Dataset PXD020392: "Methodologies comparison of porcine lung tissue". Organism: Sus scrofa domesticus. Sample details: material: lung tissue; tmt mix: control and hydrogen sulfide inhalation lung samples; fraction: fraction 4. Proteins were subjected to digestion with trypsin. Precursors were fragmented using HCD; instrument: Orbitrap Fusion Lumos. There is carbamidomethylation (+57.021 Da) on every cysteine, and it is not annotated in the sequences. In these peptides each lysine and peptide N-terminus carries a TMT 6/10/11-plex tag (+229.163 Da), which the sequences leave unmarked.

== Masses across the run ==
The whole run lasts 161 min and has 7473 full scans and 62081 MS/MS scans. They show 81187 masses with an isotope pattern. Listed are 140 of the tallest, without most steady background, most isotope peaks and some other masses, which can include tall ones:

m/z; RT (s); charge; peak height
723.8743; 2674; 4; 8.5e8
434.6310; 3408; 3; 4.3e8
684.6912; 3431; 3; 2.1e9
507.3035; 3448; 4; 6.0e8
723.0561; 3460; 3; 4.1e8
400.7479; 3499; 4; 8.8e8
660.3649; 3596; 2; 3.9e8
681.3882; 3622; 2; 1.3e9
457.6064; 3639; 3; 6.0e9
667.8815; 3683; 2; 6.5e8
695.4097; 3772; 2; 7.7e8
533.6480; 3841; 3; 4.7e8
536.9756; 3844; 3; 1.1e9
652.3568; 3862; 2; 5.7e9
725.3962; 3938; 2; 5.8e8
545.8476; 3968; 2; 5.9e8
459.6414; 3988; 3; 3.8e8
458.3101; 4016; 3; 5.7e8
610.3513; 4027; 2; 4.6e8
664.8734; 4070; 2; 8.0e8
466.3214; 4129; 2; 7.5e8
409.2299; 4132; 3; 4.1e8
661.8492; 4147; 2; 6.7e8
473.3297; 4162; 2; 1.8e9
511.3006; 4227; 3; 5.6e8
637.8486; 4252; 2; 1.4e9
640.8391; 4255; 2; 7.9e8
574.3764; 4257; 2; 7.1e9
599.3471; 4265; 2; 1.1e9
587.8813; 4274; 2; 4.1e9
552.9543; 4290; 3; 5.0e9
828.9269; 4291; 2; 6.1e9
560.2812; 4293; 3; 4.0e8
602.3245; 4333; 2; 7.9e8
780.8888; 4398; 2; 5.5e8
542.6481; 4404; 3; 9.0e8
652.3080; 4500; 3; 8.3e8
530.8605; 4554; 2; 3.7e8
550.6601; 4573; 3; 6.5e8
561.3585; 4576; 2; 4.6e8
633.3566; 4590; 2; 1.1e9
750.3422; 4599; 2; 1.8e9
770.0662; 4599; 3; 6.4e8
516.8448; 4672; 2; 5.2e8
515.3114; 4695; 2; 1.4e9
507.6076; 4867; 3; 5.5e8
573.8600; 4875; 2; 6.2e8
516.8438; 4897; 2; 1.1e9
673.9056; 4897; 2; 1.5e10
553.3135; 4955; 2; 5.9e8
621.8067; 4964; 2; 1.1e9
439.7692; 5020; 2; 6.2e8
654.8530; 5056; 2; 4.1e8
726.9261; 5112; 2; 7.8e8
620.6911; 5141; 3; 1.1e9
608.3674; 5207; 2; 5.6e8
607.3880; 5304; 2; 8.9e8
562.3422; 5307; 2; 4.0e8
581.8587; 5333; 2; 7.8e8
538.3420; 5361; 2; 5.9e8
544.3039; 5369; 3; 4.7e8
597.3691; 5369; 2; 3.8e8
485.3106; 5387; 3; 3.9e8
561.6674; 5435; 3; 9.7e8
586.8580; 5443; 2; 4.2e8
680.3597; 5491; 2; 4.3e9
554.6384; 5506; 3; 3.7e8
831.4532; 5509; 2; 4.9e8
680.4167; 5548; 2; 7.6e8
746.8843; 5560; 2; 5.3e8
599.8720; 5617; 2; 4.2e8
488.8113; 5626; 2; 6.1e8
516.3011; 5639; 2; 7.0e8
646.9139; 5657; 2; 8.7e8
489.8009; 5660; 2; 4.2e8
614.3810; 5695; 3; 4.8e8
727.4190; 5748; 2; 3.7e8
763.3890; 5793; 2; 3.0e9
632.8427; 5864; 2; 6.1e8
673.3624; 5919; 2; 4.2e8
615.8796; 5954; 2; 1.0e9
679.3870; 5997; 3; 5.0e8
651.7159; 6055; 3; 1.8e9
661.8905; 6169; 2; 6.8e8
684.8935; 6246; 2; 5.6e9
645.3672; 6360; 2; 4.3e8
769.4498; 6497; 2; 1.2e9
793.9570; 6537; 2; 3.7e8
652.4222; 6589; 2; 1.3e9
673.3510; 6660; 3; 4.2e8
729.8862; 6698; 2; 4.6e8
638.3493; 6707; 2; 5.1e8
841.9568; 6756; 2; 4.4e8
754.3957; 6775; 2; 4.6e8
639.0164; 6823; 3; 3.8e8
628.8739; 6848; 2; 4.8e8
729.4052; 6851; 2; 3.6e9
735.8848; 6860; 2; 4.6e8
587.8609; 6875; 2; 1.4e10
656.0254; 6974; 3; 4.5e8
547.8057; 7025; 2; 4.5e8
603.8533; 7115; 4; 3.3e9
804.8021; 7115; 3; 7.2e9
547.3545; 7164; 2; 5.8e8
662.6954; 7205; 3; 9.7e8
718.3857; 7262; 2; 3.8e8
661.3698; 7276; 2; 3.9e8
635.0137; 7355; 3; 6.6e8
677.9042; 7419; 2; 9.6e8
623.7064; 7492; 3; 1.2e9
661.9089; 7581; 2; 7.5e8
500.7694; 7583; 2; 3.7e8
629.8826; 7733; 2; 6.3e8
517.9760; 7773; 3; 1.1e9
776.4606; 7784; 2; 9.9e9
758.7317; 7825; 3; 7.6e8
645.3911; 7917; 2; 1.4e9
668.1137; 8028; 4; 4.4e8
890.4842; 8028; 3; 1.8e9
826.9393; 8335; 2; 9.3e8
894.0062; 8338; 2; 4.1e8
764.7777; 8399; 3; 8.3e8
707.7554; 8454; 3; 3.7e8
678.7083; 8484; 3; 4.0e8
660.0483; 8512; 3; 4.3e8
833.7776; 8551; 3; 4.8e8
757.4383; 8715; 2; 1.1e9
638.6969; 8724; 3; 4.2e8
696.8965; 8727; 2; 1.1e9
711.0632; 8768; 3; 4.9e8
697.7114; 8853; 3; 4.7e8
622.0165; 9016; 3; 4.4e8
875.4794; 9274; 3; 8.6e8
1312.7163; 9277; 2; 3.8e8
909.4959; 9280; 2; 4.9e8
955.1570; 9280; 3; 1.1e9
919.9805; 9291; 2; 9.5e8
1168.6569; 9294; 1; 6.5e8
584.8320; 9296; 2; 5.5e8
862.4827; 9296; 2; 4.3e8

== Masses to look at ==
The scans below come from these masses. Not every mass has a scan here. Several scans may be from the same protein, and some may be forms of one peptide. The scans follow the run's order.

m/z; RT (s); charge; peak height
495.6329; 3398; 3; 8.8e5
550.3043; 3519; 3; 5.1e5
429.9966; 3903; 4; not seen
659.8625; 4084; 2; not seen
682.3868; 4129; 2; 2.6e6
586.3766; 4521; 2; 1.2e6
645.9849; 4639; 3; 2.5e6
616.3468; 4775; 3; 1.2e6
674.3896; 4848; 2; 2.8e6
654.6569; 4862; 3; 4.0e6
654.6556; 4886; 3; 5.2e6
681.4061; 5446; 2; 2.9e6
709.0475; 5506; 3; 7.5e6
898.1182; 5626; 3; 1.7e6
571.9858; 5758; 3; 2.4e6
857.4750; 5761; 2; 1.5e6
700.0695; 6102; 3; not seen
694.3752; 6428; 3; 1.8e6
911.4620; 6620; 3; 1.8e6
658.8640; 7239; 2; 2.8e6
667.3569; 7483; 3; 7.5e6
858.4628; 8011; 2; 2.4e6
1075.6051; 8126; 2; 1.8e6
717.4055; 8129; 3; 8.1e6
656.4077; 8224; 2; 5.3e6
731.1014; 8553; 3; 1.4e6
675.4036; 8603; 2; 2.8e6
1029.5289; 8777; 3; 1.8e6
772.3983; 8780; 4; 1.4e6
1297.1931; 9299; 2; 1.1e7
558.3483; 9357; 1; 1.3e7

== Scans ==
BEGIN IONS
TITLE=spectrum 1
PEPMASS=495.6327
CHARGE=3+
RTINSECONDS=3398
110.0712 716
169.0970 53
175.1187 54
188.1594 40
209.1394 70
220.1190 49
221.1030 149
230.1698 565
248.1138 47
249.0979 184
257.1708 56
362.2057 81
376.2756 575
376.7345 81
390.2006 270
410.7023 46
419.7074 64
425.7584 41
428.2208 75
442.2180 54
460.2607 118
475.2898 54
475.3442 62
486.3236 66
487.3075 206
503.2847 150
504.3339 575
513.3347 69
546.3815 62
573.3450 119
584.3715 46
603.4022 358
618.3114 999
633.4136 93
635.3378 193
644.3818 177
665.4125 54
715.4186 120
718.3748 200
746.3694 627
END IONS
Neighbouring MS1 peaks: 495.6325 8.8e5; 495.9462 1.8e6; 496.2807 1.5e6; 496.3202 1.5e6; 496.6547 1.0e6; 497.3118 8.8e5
What each peak is: y(1) +K 376.2756, y(2) +V 475.3442, y(3) +A 546.3815, y(4) +S 633.4136, b(2) +TE 460.2607, b(3) +I 573.3450, b(4) +A 644.3818, b(5) +A 715.4186, y(5)-18^2+ 376.7345, immonium H 110.0712, cleaved tag 230.1698
Possible peptides:
* TEIAAHSAVK (prob. 98%)
Protein: Coiled-coil domain containing 170 (A0A8D0XY43)

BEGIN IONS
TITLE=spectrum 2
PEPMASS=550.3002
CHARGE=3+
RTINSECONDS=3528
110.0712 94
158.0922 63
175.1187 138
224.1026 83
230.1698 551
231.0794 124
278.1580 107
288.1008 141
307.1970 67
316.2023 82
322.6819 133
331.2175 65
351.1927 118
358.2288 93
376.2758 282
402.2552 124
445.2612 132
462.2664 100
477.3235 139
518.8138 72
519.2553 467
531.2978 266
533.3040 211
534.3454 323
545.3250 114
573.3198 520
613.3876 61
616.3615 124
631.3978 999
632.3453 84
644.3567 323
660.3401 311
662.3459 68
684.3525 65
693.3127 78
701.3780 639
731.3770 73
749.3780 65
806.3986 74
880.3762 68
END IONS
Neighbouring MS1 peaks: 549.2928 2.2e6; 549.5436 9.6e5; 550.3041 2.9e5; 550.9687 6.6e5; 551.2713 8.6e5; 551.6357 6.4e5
What each peak is: y(1) +K 376.2758, b(2) +AG 358.2288, b(5) +GSA 573.3198, b(6) +A 644.3567, b(7) +G 701.3780, a(5) 545.3250, a(6) 616.3615, cleaved tag 230.1698
Possible peptides:
* AGGSAAGDGRQDK as its M+1 isotope (prob. 65%)
* something unlisted (prob. 35%)
Protein: Little elongation complex subunit 1 (A0A480ZUS4), if the peptide is right

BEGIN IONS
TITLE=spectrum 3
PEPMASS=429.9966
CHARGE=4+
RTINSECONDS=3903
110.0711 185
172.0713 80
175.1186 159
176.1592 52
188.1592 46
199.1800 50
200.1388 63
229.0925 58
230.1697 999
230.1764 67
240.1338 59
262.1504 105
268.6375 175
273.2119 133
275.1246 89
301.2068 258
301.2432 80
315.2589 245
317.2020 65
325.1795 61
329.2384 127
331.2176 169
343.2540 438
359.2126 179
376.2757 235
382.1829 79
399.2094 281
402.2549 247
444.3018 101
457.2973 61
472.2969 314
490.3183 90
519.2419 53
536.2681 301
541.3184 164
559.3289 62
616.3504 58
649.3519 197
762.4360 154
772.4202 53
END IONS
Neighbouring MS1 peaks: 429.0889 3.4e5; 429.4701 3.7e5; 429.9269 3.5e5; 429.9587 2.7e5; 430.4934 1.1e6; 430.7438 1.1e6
What each peak is: no ion series assigned
Possible peptides: unknown
A peptide near this m/z would explain some peaks: IESGGGNILIHHSR/4 at m/z 430.49, with y(1) 175.1186, y(2) 262.1504, y(3) 399.2094, b(2) 472.2969, y(4) 536.2681, b(3) 559.3289, b(4) 616.3504, y(5) 649.3519, y(6) 762.4360

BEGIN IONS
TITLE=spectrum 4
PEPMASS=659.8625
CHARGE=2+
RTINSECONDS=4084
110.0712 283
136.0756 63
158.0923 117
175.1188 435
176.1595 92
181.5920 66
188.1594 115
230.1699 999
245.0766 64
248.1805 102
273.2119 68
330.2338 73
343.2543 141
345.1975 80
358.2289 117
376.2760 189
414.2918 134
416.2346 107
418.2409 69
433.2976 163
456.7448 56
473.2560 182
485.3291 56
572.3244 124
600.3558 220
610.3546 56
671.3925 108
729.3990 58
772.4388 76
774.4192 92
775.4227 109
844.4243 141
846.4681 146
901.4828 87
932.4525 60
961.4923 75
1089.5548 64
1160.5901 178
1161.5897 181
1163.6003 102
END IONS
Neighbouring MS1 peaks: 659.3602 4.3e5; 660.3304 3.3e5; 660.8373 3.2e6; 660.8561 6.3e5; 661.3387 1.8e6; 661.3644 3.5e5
What each peak is: y(1) +R 175.1188, y(4) +ATA 418.2409, y(8) 846.4681, y(9) +D 961.4923, b(1) +Q 358.2289, b(2) +D 473.2560, b(3) +V 572.3244, b(4) +V 671.3925, b(5) +T 772.4388, b(6) +E 901.4828, y(1)-17 158.0923, a(1) 330.2338, cleaved tag 230.1699
Possible peptides:
* QDVVTEATAR (prob. 99%)
Protein: Little elongation complex subunit 1 (A0A480ZUS4)

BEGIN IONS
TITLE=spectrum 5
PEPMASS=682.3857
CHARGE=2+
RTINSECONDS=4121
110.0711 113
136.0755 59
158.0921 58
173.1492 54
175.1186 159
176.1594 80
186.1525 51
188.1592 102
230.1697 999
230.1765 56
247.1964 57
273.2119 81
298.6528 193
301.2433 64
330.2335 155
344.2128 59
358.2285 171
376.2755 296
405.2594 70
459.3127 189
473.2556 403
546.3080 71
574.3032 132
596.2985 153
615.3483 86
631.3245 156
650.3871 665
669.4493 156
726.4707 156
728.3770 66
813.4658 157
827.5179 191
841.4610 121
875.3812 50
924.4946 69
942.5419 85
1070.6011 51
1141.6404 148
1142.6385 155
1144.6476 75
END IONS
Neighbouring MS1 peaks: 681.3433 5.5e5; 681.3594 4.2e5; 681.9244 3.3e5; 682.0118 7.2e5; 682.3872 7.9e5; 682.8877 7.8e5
What each peak is: y(1) +K 376.2755, b(1) +Q 358.2285, b(2) +D 473.2556, b(3) +T 574.3032, b(4) +G 631.3245, b(5) +P 728.3770, b(6) +L 841.4610, y(2)-64 459.3127, y(4)-64 669.4493, y(5)-64 726.4707, y(6)-64 827.5179, y(7)-64 942.5419, b(7)-64 924.4946, a(1) 330.2335, a(3) 546.3080, a(6) 813.4658, p-64^2+ 650.3871, cleaved tag 230.1697
Possible peptides:
* QDTGPLM(ox)K (prob. 99%)
Protein: DNA-directed RNA polymerase subunit (A0A7M4DUC2)

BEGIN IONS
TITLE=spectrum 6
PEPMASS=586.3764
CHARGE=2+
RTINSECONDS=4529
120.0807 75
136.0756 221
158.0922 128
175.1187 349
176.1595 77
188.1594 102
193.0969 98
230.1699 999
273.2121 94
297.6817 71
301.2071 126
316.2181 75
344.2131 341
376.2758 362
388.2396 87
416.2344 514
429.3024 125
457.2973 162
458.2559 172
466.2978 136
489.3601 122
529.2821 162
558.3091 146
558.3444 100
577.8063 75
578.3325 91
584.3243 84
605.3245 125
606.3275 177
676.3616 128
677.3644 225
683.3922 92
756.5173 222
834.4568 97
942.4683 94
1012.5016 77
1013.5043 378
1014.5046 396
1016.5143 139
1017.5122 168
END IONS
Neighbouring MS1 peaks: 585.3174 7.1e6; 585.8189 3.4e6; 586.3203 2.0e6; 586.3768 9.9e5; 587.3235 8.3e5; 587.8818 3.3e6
What each peak is: y(1) +K 376.2758, y(2) +I 489.3601, y(5) +PAV 756.5173, b(1) +A 301.2071, b(2) +D 416.2344, b(4) +PA 584.3243, b(5) +V 683.3922, a(1) 273.2121, a(2) 388.2396, cleaved tag 230.1699
Possible peptides:
* ADPAVIK (prob. 99%)
Protein: Glutamyl-tRNA(Gln) amidotransferase subunit B, mitochondrial (GATB, A0A8D0SN49)

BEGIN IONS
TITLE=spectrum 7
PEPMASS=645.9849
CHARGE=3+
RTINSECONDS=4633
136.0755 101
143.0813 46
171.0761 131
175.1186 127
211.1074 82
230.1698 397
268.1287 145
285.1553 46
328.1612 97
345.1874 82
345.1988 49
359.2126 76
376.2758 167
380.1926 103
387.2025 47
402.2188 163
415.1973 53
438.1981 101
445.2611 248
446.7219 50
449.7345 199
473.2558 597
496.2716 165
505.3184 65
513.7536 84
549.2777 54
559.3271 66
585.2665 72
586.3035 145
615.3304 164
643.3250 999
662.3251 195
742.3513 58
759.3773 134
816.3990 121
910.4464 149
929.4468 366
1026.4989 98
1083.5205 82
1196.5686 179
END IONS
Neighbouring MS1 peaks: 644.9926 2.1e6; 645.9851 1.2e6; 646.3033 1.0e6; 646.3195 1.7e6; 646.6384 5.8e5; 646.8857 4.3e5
What each peak is: y(1) +R 175.1186, y(3) +P(ox)G 345.1874, y(5) +GF 549.2777, y(6) +P(ox) 662.3251, y(7) +P 759.3773, y(7)^2+ 380.1926, y(8) +G 816.3990, y(9) +P(ox) 929.4468, y(10) +P 1026.4989, y(10)^2+ 513.7536, y(11) +G 1083.5205, y(12) +P(ox) 1196.5686, b(1) +D 345.1988, b(2) +G 402.2188, b(3) +A 473.2558, b(4) +P(ox) 586.3035, b(5) +G 643.3250, b(8) +PP(ox)G 910.4464, y(3)-17 328.1612, y(7)-17 742.3513, a(3) 445.2611, a(5) 615.3304, int. P(ox)G-28 143.0813, int. P(ox)G 171.0761, int. PP(ox) 211.1074, int. P(ox)GP 268.1287, int. PP(ox)GF 415.1973, int. P(ox)GPP(ox)G 438.1981, int. P(ox)GPP(ox)GF 585.2665, cleaved tag 230.1698
Possible peptides:
* DGAP(ox)GPP(ox)GPP(ox)GPP(ox)GFP(ox)GR (prob. 75%)
* something unlisted (prob. 25%)
Protein: Collagen alpha-1(XVIII) chain (COL18A1, A0A286ZIL9), if the peptide is right

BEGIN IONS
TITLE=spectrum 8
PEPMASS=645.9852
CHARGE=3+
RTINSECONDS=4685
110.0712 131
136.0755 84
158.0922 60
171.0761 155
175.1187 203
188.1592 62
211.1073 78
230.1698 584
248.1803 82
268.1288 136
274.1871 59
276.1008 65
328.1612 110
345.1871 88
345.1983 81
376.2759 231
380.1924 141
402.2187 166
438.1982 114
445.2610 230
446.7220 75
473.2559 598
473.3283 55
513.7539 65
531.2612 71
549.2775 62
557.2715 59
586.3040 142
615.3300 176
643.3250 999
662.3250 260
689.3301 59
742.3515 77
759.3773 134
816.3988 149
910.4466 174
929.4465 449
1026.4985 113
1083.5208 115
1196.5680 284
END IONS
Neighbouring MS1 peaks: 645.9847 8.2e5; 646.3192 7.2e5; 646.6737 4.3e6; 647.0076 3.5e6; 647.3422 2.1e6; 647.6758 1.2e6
What each peak is: y(1) +R 175.1187, y(3) +P(ox)G 345.1871, y(5) +GF 549.2775, y(6) +P(ox) 662.3250, y(7) +P 759.3773, y(7)^2+ 380.1924, y(8) +G 816.3988, y(9) +P(ox) 929.4465, y(10) +P 1026.4985, y(10)^2+ 513.7539, y(11) +G 1083.5208, y(12) +P(ox) 1196.5680, b(1) +D 345.1983, b(2) +G 402.2187, b(3) +A 473.2559, b(4) +P(ox) 586.3040, b(5) +G 643.3250, b(8) +PP(ox)G 910.4466, y(1)-17 158.0922, y(3)-17 328.1612, y(7)-17 742.3515, a(3) 445.2610, a(5) 615.3300, int. P(ox)G 171.0761, int. PP(ox) 211.1073, int. P(ox)GP 268.1288, int. P(ox)GPP(ox)G 438.1982, cleaved tag 230.1698
Possible peptides:
* DGAP(ox)GPP(ox)GPP(ox)GPP(ox)GFP(ox)GR (prob. 75%)
* something unlisted (prob. 25%)
Protein: Collagen alpha-1(XVIII) chain (COL18A1, A0A286ZIL9), if the peptide is right

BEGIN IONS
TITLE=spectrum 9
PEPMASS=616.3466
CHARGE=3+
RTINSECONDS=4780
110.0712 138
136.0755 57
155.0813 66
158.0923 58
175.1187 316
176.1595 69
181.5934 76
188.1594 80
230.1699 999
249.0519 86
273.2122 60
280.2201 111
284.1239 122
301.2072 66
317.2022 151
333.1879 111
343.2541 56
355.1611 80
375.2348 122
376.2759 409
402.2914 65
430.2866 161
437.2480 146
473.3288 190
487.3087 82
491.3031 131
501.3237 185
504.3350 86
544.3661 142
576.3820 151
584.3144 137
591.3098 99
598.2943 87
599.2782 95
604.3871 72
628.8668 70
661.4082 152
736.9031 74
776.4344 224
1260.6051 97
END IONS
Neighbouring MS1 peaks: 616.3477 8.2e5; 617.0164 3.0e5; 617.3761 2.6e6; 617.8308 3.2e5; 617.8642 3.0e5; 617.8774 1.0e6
What each peak is: y(1) +R 175.1187, y(3) +LS 375.2348, y(5) +TD 591.3098, y(11) 1260.6051, b(7)^2+ 628.8668, b(9)^2+ +TD 736.9031, y(1)-17 158.0923, cleaved tag 230.1699
Possible peptides:
* KPQSLEDTDLSR (prob. 90%)
Protein: Monoacylglycerol lipase ABHD2 (ABHD2, A0A8D2C886)

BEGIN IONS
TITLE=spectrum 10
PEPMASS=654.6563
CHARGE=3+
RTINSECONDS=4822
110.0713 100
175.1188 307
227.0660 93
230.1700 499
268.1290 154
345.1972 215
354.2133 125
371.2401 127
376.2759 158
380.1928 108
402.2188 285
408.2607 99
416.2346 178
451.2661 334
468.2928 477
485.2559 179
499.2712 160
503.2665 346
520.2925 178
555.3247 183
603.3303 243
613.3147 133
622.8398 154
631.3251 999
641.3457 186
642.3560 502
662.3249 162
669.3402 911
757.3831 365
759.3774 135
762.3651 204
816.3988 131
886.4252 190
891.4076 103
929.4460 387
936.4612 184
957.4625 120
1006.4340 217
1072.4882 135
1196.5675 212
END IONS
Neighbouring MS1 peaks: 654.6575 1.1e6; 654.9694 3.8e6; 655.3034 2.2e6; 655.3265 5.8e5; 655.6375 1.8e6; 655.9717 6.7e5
What each peak is: y(1) +R 175.1188, y(6) 662.3249, y(7) +P 759.3774, y(7)^2+ 380.1928, y(8) +G 816.3988, y(9) +P(ox) 929.4460, y(12) +P(ox)GP 1196.5675, b(1) +D 345.1972, b(2) +G 402.2188, b(3) +P 499.2712, b(5) +P(ox)G 669.3402, b(8) +PP(ox)G 936.4612, a(5) 641.3457, int. GPP(ox) 268.1290, cleaved tag 230.1700
Possible peptides:
* DGPP(ox)GPP(ox)GPP(ox)GPP(ox)GFP(ox)GR (prob. 70%)
* something unlisted (prob. 30%)
Protein: a variant or close relative of Collagen alpha-1(XVIII) chain (COL18A1, A0A286ZIL9), if the peptide is right

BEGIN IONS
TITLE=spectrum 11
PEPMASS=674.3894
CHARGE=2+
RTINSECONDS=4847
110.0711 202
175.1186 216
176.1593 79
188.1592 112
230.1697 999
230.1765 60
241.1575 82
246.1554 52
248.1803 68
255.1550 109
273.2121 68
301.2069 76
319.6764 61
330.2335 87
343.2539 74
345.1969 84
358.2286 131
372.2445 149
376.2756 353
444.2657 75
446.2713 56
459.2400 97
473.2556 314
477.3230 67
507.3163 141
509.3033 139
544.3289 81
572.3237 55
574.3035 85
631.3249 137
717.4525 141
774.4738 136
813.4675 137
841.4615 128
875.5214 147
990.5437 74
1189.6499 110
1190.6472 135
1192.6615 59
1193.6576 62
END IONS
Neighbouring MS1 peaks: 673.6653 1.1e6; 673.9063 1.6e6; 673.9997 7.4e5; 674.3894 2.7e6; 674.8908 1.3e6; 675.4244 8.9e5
Relative to scan 5, this peptide measures about 15.99 Da lighter. Shared peaks include that scan's b(1), b(2), b(3), b(4), b(6) and y(1).
What each peak is: y(1) +K 376.2756, y(2) +M 507.3163, y(4) +PL 717.4525, y(5) +G 774.4738, y(6) +T 875.5214, y(7) +D 990.5437, b(1) +Q 358.2286, b(2) +D 473.2556, b(3) +T 574.3035, b(4) +G 631.3249, b(6) +PL 841.4615, a(1) 330.2335, a(6) 813.4675, cleaved tag 230.1697
Possible peptides:
* QDTGPLMK (prob. 99%)
Protein: DNA-directed RNA polymerase subunit (A0A7M4DUC2)

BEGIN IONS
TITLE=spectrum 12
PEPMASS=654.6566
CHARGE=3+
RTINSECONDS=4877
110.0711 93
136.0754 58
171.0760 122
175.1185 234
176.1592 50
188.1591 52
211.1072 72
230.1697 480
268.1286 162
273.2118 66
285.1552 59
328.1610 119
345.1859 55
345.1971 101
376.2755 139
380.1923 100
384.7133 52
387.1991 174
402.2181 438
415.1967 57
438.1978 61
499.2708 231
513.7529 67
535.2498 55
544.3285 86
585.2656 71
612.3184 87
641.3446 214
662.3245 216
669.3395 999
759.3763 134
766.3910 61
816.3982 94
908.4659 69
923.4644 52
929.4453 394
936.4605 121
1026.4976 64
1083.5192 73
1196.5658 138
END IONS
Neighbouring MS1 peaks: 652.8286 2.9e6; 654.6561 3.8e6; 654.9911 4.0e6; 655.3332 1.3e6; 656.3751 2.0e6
What each peak is: y(1) +R 175.1185, y(3) +P(ox)G 345.1859, y(6) +P(ox)GF 662.3245, y(7) +P 759.3763, y(7)^2+ 380.1923, y(8) +G 816.3982, y(9) +P(ox) 929.4453, y(10) +P 1026.4976, y(10)^2+ 513.7529, y(11) +G 1083.5192, y(12) +P(ox) 1196.5658, b(1) +D 345.1971, b(2) +G 402.2181, b(3) +P 499.2708, b(4) +P(ox) 612.3184, b(5) +G 669.3395, b(6) +P 766.3910, b(8) +P(ox)G 936.4605, y(3)-17 328.1610, a(5) 641.3446, a(8) 908.4659, int. P(ox)G 171.0760, int. PP(ox) 211.1072, int. GPP(ox) 268.1286, int. PP(ox)GF 415.1967, int. P(ox)GPP(ox)G 438.1978, int. PP(ox)GPP(ox)G 535.2498, int. P(ox)GPP(ox)GF 585.2656, cleaved tag 230.1697
Possible peptides:
* DGPP(ox)GPP(ox)GPP(ox)GPP(ox)GFP(ox)GR (prob. 75%)
* something unlisted (prob. 25%)
Protein: a variant or close relative of Collagen alpha-1(XVIII) chain (COL18A1, A0A286ZIL9), if the peptide is right

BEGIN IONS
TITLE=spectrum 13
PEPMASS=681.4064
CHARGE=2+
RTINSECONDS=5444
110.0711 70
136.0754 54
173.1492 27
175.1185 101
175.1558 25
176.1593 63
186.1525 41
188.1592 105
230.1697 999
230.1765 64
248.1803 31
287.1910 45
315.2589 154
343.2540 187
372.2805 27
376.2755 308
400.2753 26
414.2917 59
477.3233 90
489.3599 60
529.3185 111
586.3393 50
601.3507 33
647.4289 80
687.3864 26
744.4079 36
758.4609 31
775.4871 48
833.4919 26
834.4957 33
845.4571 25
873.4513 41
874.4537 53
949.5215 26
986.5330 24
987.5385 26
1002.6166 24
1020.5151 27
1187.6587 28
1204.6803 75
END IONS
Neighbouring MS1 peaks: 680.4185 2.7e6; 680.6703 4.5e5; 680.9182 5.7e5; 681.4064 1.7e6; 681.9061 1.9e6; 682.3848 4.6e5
What each peak is: y(1) +K 376.2755, y(2) +L 489.3599, y(5) +TNE 833.4919, b(1) +L 343.2540, b(2) +A 414.2917, b(3) +D 529.3185, b(5) +TN 744.4079, b(6) +E 873.4513, b(7) +L 986.5330, a(1) 315.2589, a(6) 845.4571, cleaved tag 230.1697, b(7) isotope 987.5385
Possible peptides:
* LADTNELK (prob. 99%)
Protein: Coiled-coil domain containing 170 (A0A8D0XY43)

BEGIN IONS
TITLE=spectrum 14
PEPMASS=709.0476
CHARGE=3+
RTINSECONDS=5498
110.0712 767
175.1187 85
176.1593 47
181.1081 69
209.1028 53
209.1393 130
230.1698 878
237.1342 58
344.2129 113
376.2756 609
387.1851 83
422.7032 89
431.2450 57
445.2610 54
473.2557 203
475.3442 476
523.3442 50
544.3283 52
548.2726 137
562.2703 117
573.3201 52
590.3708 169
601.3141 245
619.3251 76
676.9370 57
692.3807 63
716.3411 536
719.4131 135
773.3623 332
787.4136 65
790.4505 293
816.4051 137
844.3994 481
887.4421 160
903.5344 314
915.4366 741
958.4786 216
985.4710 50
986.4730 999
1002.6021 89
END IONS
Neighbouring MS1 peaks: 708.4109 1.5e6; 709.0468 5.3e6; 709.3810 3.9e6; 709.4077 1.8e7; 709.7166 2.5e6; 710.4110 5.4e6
What each peak is: y(1) +K 376.2756, y(2) +V 475.3442, y(3) +D 590.3708, y(4) +E 719.4131, y(5) +A 790.4505, y(6) +I 903.5344, y(7) +V 1002.6021, b(1) +N 344.2129, b(2) +E 473.2557, b(3) +Q 601.3141, b(4) +N(deam) 716.3411, b(5) +G 773.3623, b(6) +A 844.3994, b(7) +A 915.4366, b(8) +A 986.4730, b(9)^2+ +H 562.2703, a(2) 445.2610, a(3) 573.3201, a(6) 816.4051, a(7) 887.4421, a(8) 958.4786, int. AH-28 181.1081, int. AH 209.1028, int. HV-28 209.1393, int. HV 237.1342, immonium H 110.0712, cleaved tag 230.1698
Possible peptides:
* NEQN(deam)GAAAHVIAEDVK (prob. 99%)
Protein: DNA-directed RNA polymerase subunit (A0A7M4DUC2)

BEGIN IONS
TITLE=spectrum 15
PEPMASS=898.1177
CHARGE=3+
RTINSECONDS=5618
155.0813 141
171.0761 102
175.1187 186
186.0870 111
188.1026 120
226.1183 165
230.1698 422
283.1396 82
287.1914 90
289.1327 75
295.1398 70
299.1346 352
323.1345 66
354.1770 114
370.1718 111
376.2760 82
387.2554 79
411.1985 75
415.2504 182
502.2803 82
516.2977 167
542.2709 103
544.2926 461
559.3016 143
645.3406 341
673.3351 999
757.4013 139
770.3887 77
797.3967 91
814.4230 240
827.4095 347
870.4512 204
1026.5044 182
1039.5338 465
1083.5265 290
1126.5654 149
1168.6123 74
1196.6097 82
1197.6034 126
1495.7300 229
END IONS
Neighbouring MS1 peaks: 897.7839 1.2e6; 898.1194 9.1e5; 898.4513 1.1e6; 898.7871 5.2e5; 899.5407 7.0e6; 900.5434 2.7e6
What each peak is: y(1) +R 175.1187, y(4) +PVM 502.2803, y(5) +G 559.3016, y(7) +PT 757.4013, y(8) +G 814.4230, y(10) +PQ 1039.5338, y(11) +S 1126.5654, y(12) +A 1197.6034, y(15) +P(ox)GQ 1495.7300, b(1) +G 287.1914, b(2) +Q 415.2504, b(3) +E 544.2926, b(4) +E 673.3351, b(5) +P 770.3887, b(6) +G 827.4095, b(8) +AQ 1026.5044, b(9) +G 1083.5265, b(10) +L 1196.6097, y(2)-17 289.1327, y(5)-17 542.2709, y(8)-17 797.3967, a(2) 387.2554, a(3) 516.2977, a(4) 645.3406, a(10) 1168.6123, int. PG 155.0813, int. P(ox)G 171.0761, int. QG 186.0870, int. PQ 226.1183, int. PQG 283.1396, int. P(ox)GQ 299.1346, int. PGAQ 354.1770, int. P(ox)GQA 370.1718, int. PGAQG 411.1985, cleaved tag 230.1698
Possible peptides:
* GQEEPGAQGLP(ox)GQASPQGPTGPVMR as its M+1 isotope (prob. 99%)
Protein: Collagen alpha-1(XVIII) chain (COL18A1, A0A286ZIL9)

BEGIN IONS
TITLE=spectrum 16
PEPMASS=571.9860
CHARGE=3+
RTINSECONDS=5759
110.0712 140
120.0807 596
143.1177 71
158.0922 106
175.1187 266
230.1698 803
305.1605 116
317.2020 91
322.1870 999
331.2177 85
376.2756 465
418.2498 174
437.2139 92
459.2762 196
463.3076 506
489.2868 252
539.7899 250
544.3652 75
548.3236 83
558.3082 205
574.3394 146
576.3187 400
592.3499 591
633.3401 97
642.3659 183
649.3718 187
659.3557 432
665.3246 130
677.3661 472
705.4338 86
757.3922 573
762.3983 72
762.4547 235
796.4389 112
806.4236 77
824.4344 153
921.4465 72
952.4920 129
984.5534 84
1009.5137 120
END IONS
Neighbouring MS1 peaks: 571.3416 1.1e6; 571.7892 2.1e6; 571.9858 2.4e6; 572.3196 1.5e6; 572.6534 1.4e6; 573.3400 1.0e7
What each peak is: y(1) +K 376.2756, y(2) +S 463.3076, y(3) +E 592.3499, y(4) +I 705.4338, y(5) +G 762.4547, b(1) +S 317.2020, b(2) +T 418.2498, b(3) +A 489.2868, b(4) +S 576.3187, b(5) +T 677.3661, b(6) +F 824.4344, b(7) +Q 952.4920, b(8) +G 1009.5137, y(3)-18 574.3394, b(4)-18 558.3082, b(5)-18 659.3557, b(6)-18 806.4236, a(4) 548.3236, a(5) 649.3718, a(6) 796.4389, immonium F 120.0807, cleaved tag 230.1698
Possible peptides:
* STASTFQGIESK (prob. 99%)
Protein: Peptidase metallopeptidase domain-containing protein (A0A4X1TR03)

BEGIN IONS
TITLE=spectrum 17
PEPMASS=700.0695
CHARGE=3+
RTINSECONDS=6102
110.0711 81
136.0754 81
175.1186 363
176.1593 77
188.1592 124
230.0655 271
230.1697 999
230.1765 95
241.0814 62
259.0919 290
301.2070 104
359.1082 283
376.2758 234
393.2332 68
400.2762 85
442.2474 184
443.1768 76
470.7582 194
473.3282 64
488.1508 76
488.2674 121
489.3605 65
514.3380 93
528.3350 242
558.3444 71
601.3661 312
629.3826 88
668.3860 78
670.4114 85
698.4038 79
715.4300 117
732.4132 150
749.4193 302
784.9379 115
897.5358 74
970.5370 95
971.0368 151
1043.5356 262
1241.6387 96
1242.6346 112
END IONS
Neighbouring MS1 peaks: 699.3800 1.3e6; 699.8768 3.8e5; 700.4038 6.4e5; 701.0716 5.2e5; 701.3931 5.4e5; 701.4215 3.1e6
What each peak is: y(1) +R 175.1186, y(5) 601.3661, y(9) 1043.5356, b(4) 488.2674, b(6) +PL 698.4038, b(7)^2+ +K 528.3350, b(11)^2+ 749.4193, b(12)^2+ +A 784.9379, a(6) 670.4114, int. PTED 443.1768, cleaved tag 230.1697
Possible peptides:
* GGSGPLKPTEDAILER (prob. 90%)
Protein: Coiled-coil domain containing 170 (A0A8D0XY43)

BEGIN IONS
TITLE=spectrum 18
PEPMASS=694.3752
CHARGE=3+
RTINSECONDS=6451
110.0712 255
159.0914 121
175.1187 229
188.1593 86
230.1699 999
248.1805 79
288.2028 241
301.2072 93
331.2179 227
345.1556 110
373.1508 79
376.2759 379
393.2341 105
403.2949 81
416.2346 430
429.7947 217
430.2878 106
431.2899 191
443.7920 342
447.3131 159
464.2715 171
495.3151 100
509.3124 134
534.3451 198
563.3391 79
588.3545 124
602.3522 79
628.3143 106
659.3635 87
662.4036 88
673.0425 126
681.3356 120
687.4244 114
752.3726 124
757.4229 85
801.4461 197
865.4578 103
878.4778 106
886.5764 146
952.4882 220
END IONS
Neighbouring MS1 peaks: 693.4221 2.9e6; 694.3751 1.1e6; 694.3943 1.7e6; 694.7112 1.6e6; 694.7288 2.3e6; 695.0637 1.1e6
What each peak is: y(1) +R 175.1187, y(2) +L 288.2028, b(1) +A 301.2072, b(2) +D 416.2346, b(4) +PD 628.3143, b(8)^2+ 659.3635, y(7)-64 757.4229, p-64^3+ 673.0425, cleaved tag 230.1699
Possible peptides:
* ADPDKFQGM(ox)ISELR (prob. 90%)
Protein: Collagen alpha-1(XVIII) chain (COL18A1, A0A286ZIL9)
Probable second peptide in the scan: KLGEMWSEQSAK/3 at m/z 694.39, with y(1) 376.2759, y(2) 447.3131, y(3) 534.3451, y(4) 662.4036, y(6) 878.4778, b(4) 886.5764

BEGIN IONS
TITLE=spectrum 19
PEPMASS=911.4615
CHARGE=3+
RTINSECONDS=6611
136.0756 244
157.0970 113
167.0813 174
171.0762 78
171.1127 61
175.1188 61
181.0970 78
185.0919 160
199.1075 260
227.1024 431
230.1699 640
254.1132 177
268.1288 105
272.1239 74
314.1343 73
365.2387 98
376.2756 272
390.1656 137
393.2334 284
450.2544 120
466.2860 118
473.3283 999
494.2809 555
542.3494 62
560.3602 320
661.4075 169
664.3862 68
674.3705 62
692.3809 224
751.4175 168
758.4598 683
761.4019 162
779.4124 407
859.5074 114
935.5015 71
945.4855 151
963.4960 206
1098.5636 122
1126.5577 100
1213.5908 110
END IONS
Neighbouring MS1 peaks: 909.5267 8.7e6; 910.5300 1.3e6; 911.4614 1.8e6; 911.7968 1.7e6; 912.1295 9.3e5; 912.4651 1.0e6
What each peak is: y(1) +K 376.2756, y(2) +P 473.3283, y(3) +S 560.3602, y(4) +T 661.4075, y(5) +P 758.4598, y(6) +T 859.5074, b(1) +Y 393.2334, b(2) +T 494.2809, b(4) +PT 692.3809, b(5) +S 779.4124, b(7) +PS 963.4960, b(8) +Y 1126.5577, b(9) +S 1213.5908, y(3)-18 542.3494, b(4)-18 674.3705, b(5)-18 761.4019, b(7)-18 945.4855, a(1) 365.2387, a(2) 466.2860, a(4) 664.3862, a(5) 751.4175, a(7) 935.5015, a(8) 1098.5636, int. SP-28 157.0970, int. SP-18 167.0813, int. TP-28 171.1127, int. TP-18 181.0970, int. SP 185.0919, int. TP 199.1075, int. PE 227.1024, int. SPS-18 254.1132, int. SPS 272.1239, int. SPE 314.1343, int. PEY 390.1656, immonium Y 136.0756, cleaved tag 230.1699
Possible peptides:
* YTPTSPSYSPSSPEYTPTSPK (prob. 99%)
Protein: DNA-directed RNA polymerase subunit (A0A7M4DUC2)

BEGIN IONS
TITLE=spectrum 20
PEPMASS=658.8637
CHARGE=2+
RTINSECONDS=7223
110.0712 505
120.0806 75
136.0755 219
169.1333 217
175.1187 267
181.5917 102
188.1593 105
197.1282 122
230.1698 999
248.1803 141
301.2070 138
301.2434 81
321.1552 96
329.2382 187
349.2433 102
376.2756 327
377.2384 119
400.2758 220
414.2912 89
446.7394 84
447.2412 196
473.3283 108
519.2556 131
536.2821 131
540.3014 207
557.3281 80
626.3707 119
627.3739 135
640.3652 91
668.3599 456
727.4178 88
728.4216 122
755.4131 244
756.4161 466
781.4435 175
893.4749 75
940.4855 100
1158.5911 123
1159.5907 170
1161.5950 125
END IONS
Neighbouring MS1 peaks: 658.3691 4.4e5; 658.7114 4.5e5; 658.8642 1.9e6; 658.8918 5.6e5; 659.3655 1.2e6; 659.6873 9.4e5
What each peak is: y(1) +R 175.1187, y(4) +PTY 536.2821, y(7) +YQL 940.4855, b(1) +F 377.2384, b(2) +Y 540.3014, b(3) +Q 668.3599, b(4) +L 781.4435, y(2)-17 321.1552, y(4)-17 519.2556, a(1) 349.2433, a(3) 640.3652, immonium F 120.0806, immonium Y 136.0755, cleaved tag 230.1698
Possible peptides:
* FYQLPTYR (prob. 99%)
Protein: Peptidase metallopeptidase domain-containing protein (A0A4X1TR03)

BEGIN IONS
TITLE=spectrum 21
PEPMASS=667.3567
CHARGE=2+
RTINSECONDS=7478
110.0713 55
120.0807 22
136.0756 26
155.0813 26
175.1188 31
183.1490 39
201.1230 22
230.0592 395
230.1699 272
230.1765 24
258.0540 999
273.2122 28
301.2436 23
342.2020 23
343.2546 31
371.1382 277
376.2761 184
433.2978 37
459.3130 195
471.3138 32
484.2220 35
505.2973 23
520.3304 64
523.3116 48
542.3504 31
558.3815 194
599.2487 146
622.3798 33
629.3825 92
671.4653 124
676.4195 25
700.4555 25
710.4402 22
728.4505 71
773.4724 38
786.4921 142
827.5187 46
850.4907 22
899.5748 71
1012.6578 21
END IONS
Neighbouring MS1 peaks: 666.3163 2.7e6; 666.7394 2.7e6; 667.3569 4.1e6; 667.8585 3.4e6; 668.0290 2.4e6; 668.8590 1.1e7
What each peak is: no ion series assigned
Possible peptides: unknown
A peptide near this m/z would explain some peaks: LQASVVPLTSPGVSGK/3 at m/z 666.74, with y(1) 376.2761, y(2) 433.2978, b(2) 471.3138, y(3) 520.3304, b(3) 542.3504, b(4) 629.3825, y(5) 676.4195, b(5) 728.4505, y(6) 773.4724, b(6) 827.5187

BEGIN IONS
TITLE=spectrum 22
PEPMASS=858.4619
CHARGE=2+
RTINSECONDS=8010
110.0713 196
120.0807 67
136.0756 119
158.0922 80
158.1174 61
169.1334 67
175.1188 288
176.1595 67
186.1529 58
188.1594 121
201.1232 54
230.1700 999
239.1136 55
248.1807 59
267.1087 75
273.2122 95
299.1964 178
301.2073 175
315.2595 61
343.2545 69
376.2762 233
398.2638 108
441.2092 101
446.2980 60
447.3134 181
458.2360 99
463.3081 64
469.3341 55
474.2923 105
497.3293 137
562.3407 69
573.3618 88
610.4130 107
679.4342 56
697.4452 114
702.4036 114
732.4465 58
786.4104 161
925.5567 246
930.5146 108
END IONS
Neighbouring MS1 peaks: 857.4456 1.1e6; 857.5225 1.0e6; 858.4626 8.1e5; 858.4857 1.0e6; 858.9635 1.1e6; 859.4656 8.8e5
What each peak is: y(1) +R 175.1188, y(4) +PAD 458.2360, y(7) +TNL 786.4104, b(2) +PF 474.2923, b(3) +V 573.3618, b(4) +E 702.4036, b(6) +LD 930.5146, y(1)-17 158.0922, y(4)-17 441.2092, a(2) 446.2980, immonium F 120.0807, cleaved tag 230.1700
Possible peptides:
* PFVELDTNLPADR (prob. 99%)
Protein: D-dopachrome decarboxylase (DDT, A0A8W4FG18)

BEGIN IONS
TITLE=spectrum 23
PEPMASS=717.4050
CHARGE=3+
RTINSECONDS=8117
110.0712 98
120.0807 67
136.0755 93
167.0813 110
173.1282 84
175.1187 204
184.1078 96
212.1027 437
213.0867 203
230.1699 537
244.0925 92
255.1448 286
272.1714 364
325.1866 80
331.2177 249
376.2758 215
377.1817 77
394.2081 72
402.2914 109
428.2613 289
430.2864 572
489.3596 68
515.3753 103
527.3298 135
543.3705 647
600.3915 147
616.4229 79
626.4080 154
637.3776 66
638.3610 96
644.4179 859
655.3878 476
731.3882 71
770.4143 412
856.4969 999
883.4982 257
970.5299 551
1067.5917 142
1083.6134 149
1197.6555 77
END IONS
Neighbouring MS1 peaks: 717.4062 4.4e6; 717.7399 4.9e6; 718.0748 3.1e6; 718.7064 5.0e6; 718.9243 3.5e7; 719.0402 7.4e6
What each peak is: y(1) +R 175.1187, y(2) +P 272.1714, y(4) +GV 428.2613, y(5) +V 527.3298, y(6) +Q 655.3878, y(7) +D 770.4143, y(8) +I 883.4982, y(9) +S 970.5299, y(10) +L 1083.6134, y(11) +N 1197.6555, b(1) +T 331.2177, b(2) +V 430.2864, b(3) +I 543.3705, b(4) +T 644.4179, b(6) +PD 856.4969, b(8) +PN 1067.5917, y(2)-17 255.1448, y(6)-17 638.3610, b(4)-18 626.4080, a(2) 402.2914, a(3) 515.3753, a(4) 616.4229, int. PN-28 184.1078, int. PN 212.1027, int. PD 213.0867, int. DQ 244.0925, int. PNL 325.1866, cleaved tag 230.1699
Possible peptides:
* TVITPDPNLSIDQVGVPR (prob. 99%)
Protein: DNA-directed RNA polymerase subunit (A0A7M4DUC2)

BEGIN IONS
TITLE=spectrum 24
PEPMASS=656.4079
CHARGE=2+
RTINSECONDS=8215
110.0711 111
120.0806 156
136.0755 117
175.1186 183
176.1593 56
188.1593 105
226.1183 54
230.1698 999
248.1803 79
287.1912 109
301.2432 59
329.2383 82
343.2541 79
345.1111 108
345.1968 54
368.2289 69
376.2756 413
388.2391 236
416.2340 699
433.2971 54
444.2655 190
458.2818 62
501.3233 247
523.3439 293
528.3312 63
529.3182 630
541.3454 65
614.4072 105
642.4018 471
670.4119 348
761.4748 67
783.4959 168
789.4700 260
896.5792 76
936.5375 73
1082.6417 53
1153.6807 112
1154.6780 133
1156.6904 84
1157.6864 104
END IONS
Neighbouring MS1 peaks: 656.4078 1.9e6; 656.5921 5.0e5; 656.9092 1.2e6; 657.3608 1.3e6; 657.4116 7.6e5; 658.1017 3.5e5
What each peak is: y(1) +K 376.2756, y(2) +F 523.3439, y(3) +F 670.4119, y(4) +I 783.4959, y(5) +I 896.5792, b(1) +G 287.1912, b(2) +E 416.2340, b(3) +I 529.3182, b(4) +I 642.4018, b(5) +F 789.4700, b(6) +F 936.5375, a(2) 388.2391, a(3) 501.3233, a(4) 614.4072, a(5) 761.4748, immonium F 120.0806, cleaved tag 230.1698
Possible peptides:
* GEIIFFK (prob. 85%)
* GEILFFK (prob. 15%)
Protein: Peptidase metallopeptidase domain-containing protein (A0A4X1TR03)

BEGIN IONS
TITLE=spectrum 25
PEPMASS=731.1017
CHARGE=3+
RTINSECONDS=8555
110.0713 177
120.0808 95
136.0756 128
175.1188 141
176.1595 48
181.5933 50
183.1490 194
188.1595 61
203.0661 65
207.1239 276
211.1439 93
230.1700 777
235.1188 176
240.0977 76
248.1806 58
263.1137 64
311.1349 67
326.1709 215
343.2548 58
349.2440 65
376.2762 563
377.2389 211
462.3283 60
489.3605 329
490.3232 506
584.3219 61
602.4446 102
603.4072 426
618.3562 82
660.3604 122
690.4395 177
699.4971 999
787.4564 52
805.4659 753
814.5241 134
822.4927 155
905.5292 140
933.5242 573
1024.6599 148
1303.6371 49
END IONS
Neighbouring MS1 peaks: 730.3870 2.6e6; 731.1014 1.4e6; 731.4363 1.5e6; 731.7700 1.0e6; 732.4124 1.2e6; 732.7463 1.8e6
What each peak is: y(1) +K 376.2762, y(2) +L 489.3605, y(3) +L 602.4446, y(4) +P 699.4971, y(5) +D 814.5241, y(7) +PI 1024.6599, b(1) +F 377.2389, b(2) +L 490.3232, b(3) +I 603.4072, b(4) +S 690.4395, b(5) +D 805.4659, b(6) +Q 933.5242, b(8)^2+ +PH 584.3219, b(5)-18 787.4564, a(1) 349.2440, a(2) 462.3283, a(6) 905.5292, int. PI-28 183.1490, int. SD 203.0661, int. PH-28 207.1239, int. PI 211.1439, int. PH 235.1188, int. PID 326.1709, immonium H 110.0713, immonium F 120.0808, cleaved tag 230.1700
Possible peptides:
* FLISDQPHPIDPLLK (prob. 99%)
Protein: a variant or close relative of Cullin-associated and neddylation-dissociated 1 (CAND1, A0A0B8RT59)

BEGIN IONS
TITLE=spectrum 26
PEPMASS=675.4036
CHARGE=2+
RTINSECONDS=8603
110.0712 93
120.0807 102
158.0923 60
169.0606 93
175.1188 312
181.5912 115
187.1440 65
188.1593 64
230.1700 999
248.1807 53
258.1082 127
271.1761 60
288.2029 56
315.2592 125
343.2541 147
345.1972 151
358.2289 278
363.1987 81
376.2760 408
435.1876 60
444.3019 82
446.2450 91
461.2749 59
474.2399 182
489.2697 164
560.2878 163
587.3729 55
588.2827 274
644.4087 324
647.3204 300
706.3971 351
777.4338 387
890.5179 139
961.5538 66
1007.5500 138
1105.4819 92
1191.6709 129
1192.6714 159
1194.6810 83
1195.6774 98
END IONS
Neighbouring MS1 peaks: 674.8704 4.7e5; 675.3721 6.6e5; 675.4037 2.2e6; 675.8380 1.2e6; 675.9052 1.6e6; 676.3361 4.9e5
What each peak is: y(1) +R 175.1188, y(2) +L 288.2029, y(6) 644.4087, y(9) +TFD 1007.5500, b(1) +L 343.2541, b(2) +T 444.3019, b(4) +FD 706.3971, b(5) +A 777.4338, b(6) +I 890.5179, b(7) +A 961.5538, y(1)-17 158.0923, y(2)-17 271.1761, a(1) 315.2592, int. TFDA 435.1876, immonium F 120.0807, cleaved tag 230.1700
Possible peptides:
* LTFDAIATLR (prob. 99%)
Protein: Peptidase metallopeptidase domain-containing protein (A0A4X1TR03)

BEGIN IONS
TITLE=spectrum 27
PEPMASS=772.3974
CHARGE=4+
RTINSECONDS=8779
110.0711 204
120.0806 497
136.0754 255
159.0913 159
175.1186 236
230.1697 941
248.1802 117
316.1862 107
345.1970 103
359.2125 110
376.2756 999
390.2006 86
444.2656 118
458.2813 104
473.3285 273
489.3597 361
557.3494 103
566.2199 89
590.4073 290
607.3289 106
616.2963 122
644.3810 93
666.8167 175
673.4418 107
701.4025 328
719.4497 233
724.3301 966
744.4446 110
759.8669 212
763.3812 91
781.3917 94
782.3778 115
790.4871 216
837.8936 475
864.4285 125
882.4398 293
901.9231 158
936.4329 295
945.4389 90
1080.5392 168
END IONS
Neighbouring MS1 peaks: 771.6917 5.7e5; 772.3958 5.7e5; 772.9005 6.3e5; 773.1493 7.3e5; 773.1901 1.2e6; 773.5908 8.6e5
What each peak is: y(1) +K 376.2756, y(2) +L 489.3597, y(3) +T 590.4073, y(4) +E 719.4497, y(5) +A 790.4871, b(1) +D 345.1970, b(2) +V 444.2656, b(3) +Y 607.3289, b(5) +SS 781.3917, b(6) +T 882.4398, b(8) +PT 1080.5392, b(10)^2+ +HD 666.8167, b(11)^2+ +D 724.3301, b(13)^2+ +VQ 837.8936, b(14)^2+ +Q 901.9231, b(15)^2+ +S 945.4389, b(5)-18 763.3812, b(6)-18 864.4285, b(15)-18^2+ 936.4329, int. PTHDD 566.2199, immonium H 110.0711, immonium F 120.0806, immonium Y 136.0754, cleaved tag 230.1697
Possible peptides:
* DVYSSTPTHDDVQQSFFLAETLK (prob. 99%)
Protein: alpha-1,2-Mannosidase (MAN1A2, A0A8D1EXE9)

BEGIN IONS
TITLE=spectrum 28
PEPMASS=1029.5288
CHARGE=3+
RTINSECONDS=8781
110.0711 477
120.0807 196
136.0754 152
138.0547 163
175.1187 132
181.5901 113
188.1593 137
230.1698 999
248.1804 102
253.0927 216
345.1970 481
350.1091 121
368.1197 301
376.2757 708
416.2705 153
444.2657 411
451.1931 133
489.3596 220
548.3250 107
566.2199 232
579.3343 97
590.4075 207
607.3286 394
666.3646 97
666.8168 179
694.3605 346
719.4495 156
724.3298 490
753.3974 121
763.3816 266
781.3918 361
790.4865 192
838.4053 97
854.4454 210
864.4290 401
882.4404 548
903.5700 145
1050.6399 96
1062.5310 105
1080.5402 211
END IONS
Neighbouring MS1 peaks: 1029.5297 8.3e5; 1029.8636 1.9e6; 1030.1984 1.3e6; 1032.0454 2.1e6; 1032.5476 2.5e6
The same neutral mass as scan 27, at another charge and at about the same time. Shared peaks include scan 27's b(8), b(10)^2+, b(11)^2+, y(1), y(2), y(3), y(4) and y(5).
What each peak is: y(1) +K 376.2757, y(2) +L 489.3596, y(3) +T 590.4075, y(4) +E 719.4495, y(5) +A 790.4865, y(6) +L 903.5700, y(7) +F 1050.6399, b(1) +D 345.1970, b(2) +V 444.2657, b(3) +Y 607.3286, b(4) +S 694.3605, b(5) +S 781.3918, b(6) +T 882.4404, b(8) +PT 1080.5402, b(10)^2+ +HD 666.8168, b(11)^2+ +D 724.3298, b(5)-18 763.3816, b(6)-18 864.4290, b(8)-18 1062.5310, a(2) 416.2705, a(3) 579.3343, a(4) 666.3646, a(5) 753.3974, a(6) 854.4454, int. HD 253.0927, int. HDD 368.1197, int. PTHD 451.1931, int. PTHDD 566.2199, immonium H 110.0711, immonium F 120.0807, immonium Y 136.0754, cleaved tag 230.1698
Possible peptides:
* DVYSSTPTHDDVQQSFFLAETLK (prob. 99%)
Protein: alpha-1,2-Mannosidase (MAN1A2, A0A8D1EXE9)

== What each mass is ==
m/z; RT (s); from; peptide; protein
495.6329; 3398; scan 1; TEIAAHSAVK; Coiled-coil domain containing 170 (A0A8D0XY43)
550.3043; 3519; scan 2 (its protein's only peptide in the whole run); AGGSAAGDGRQDK as its M+1 isotope (uncertain); Little elongation complex subunit 1 (A0A480ZUS4), if the peptide is right (rests on one peptide)
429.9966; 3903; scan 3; no label; -
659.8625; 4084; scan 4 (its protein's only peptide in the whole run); QDVVTEATAR; Little elongation complex subunit 1 (A0A480ZUS4) (rests on one peptide)
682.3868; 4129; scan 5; QDTGPLM(ox)K; DNA-directed RNA polymerase subunit (A0A7M4DUC2)
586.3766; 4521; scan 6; ADPAVIK; GATB
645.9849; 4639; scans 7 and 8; DGAP(ox)GPP(ox)GPP(ox)GPP(ox)GFP(ox)GR (uncertain); COL18A1, if the peptide is right
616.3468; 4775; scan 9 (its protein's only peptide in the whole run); KPQSLEDTDLSR; ABHD2 (rests on one peptide)
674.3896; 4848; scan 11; QDTGPLMK; DNA-directed RNA polymerase subunit (A0A7M4DUC2)
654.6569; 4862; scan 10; DGPP(ox)GPP(ox)GPP(ox)GPP(ox)GFP(ox)GR (uncertain); a variant or close relative of COL18A1, if the peptide is right
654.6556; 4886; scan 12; DGPP(ox)GPP(ox)GPP(ox)GPP(ox)GFP(ox)GR (uncertain); a variant or close relative of COL18A1, if the peptide is right
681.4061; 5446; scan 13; LADTNELK; Coiled-coil domain containing 170 (A0A8D0XY43)
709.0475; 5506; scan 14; NEQN(deam)GAAAHVIAEDVK; DNA-directed RNA polymerase subunit (A0A7M4DUC2)
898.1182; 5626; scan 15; GQEEPGAQGLP(ox)GQASPQGPTGPVMR as its M+1 isotope; COL18A1
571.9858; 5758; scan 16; STASTFQGIESK; Peptidase metallopeptidase domain-containing protein (A0A4X1TR03)
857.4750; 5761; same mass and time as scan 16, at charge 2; STASTFQGIESK; Peptidase metallopeptidase domain-containing protein (A0A4X1TR03)
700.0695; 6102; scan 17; GGSGPLKPTEDAILER; Coiled-coil domain containing 170 (A0A8D0XY43)
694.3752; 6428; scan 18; ADPDKFQGM(ox)ISELR; COL18A1
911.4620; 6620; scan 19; YTPTSPSYSPSSPEYTPTSPK; DNA-directed RNA polymerase subunit (A0A7M4DUC2)
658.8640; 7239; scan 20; FYQLPTYR; Peptidase metallopeptidase domain-containing protein (A0A4X1TR03)
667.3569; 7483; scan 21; no label; -
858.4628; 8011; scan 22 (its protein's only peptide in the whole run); PFVELDTNLPADR; DDT (rests on one peptide)
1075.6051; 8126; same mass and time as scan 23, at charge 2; TVITPDPNLSIDQVGVPR; DNA-directed RNA polymerase subunit (A0A7M4DUC2)
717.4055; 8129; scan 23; TVITPDPNLSIDQVGVPR; DNA-directed RNA polymerase subunit (A0A7M4DUC2)
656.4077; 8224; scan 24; GEIIFFK; Peptidase metallopeptidase domain-containing protein (A0A4X1TR03)
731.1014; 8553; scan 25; FLISDQPHPIDPLLK; a variant or close relative of CAND1
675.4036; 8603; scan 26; LTFDAIATLR; Peptidase metallopeptidase domain-containing protein (A0A4X1TR03)
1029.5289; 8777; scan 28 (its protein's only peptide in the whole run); DVYSSTPTHDDVQQSFFLAETLK; MAN1A2 (rests on one peptide)
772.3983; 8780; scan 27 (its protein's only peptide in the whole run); DVYSSTPTHDDVQQSFFLAETLK; MAN1A2 (rests on one peptide)
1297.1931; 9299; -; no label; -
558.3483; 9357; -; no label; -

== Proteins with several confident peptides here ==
- Scans 1, 13 and 17: 3 peptides of Coiled-coil domain containing 170 (A0A8D0XY43). These scans cover residues 263-272, 477-492 and 704-711 of its 827 residues.
- Scans 5, 11, 14, 19 and 23: 4 peptides of DNA-directed RNA polymerase subunit (A0A7M4DUC2). These scans cover residues 293-308, 365-382, 1422-1429 and 1853-1873 of its 1984 residues.
- Scans 15 and 18: 2 peptides of Collagen alpha-1(XVIII) chain (COL18A1, A0A286ZIL9). These scans cover residues 636-649 and 769-793 of its 1755 residues. Scans 7, 8, 10 and 12 may belong here too.
- Scans 16, 20, 24 and 26: 4 peptides of Peptidase metallopeptidase domain-containing protein (A0A4X1TR03). These scans cover residues 42-49, 285-301 and 414-425 of its 469 residues.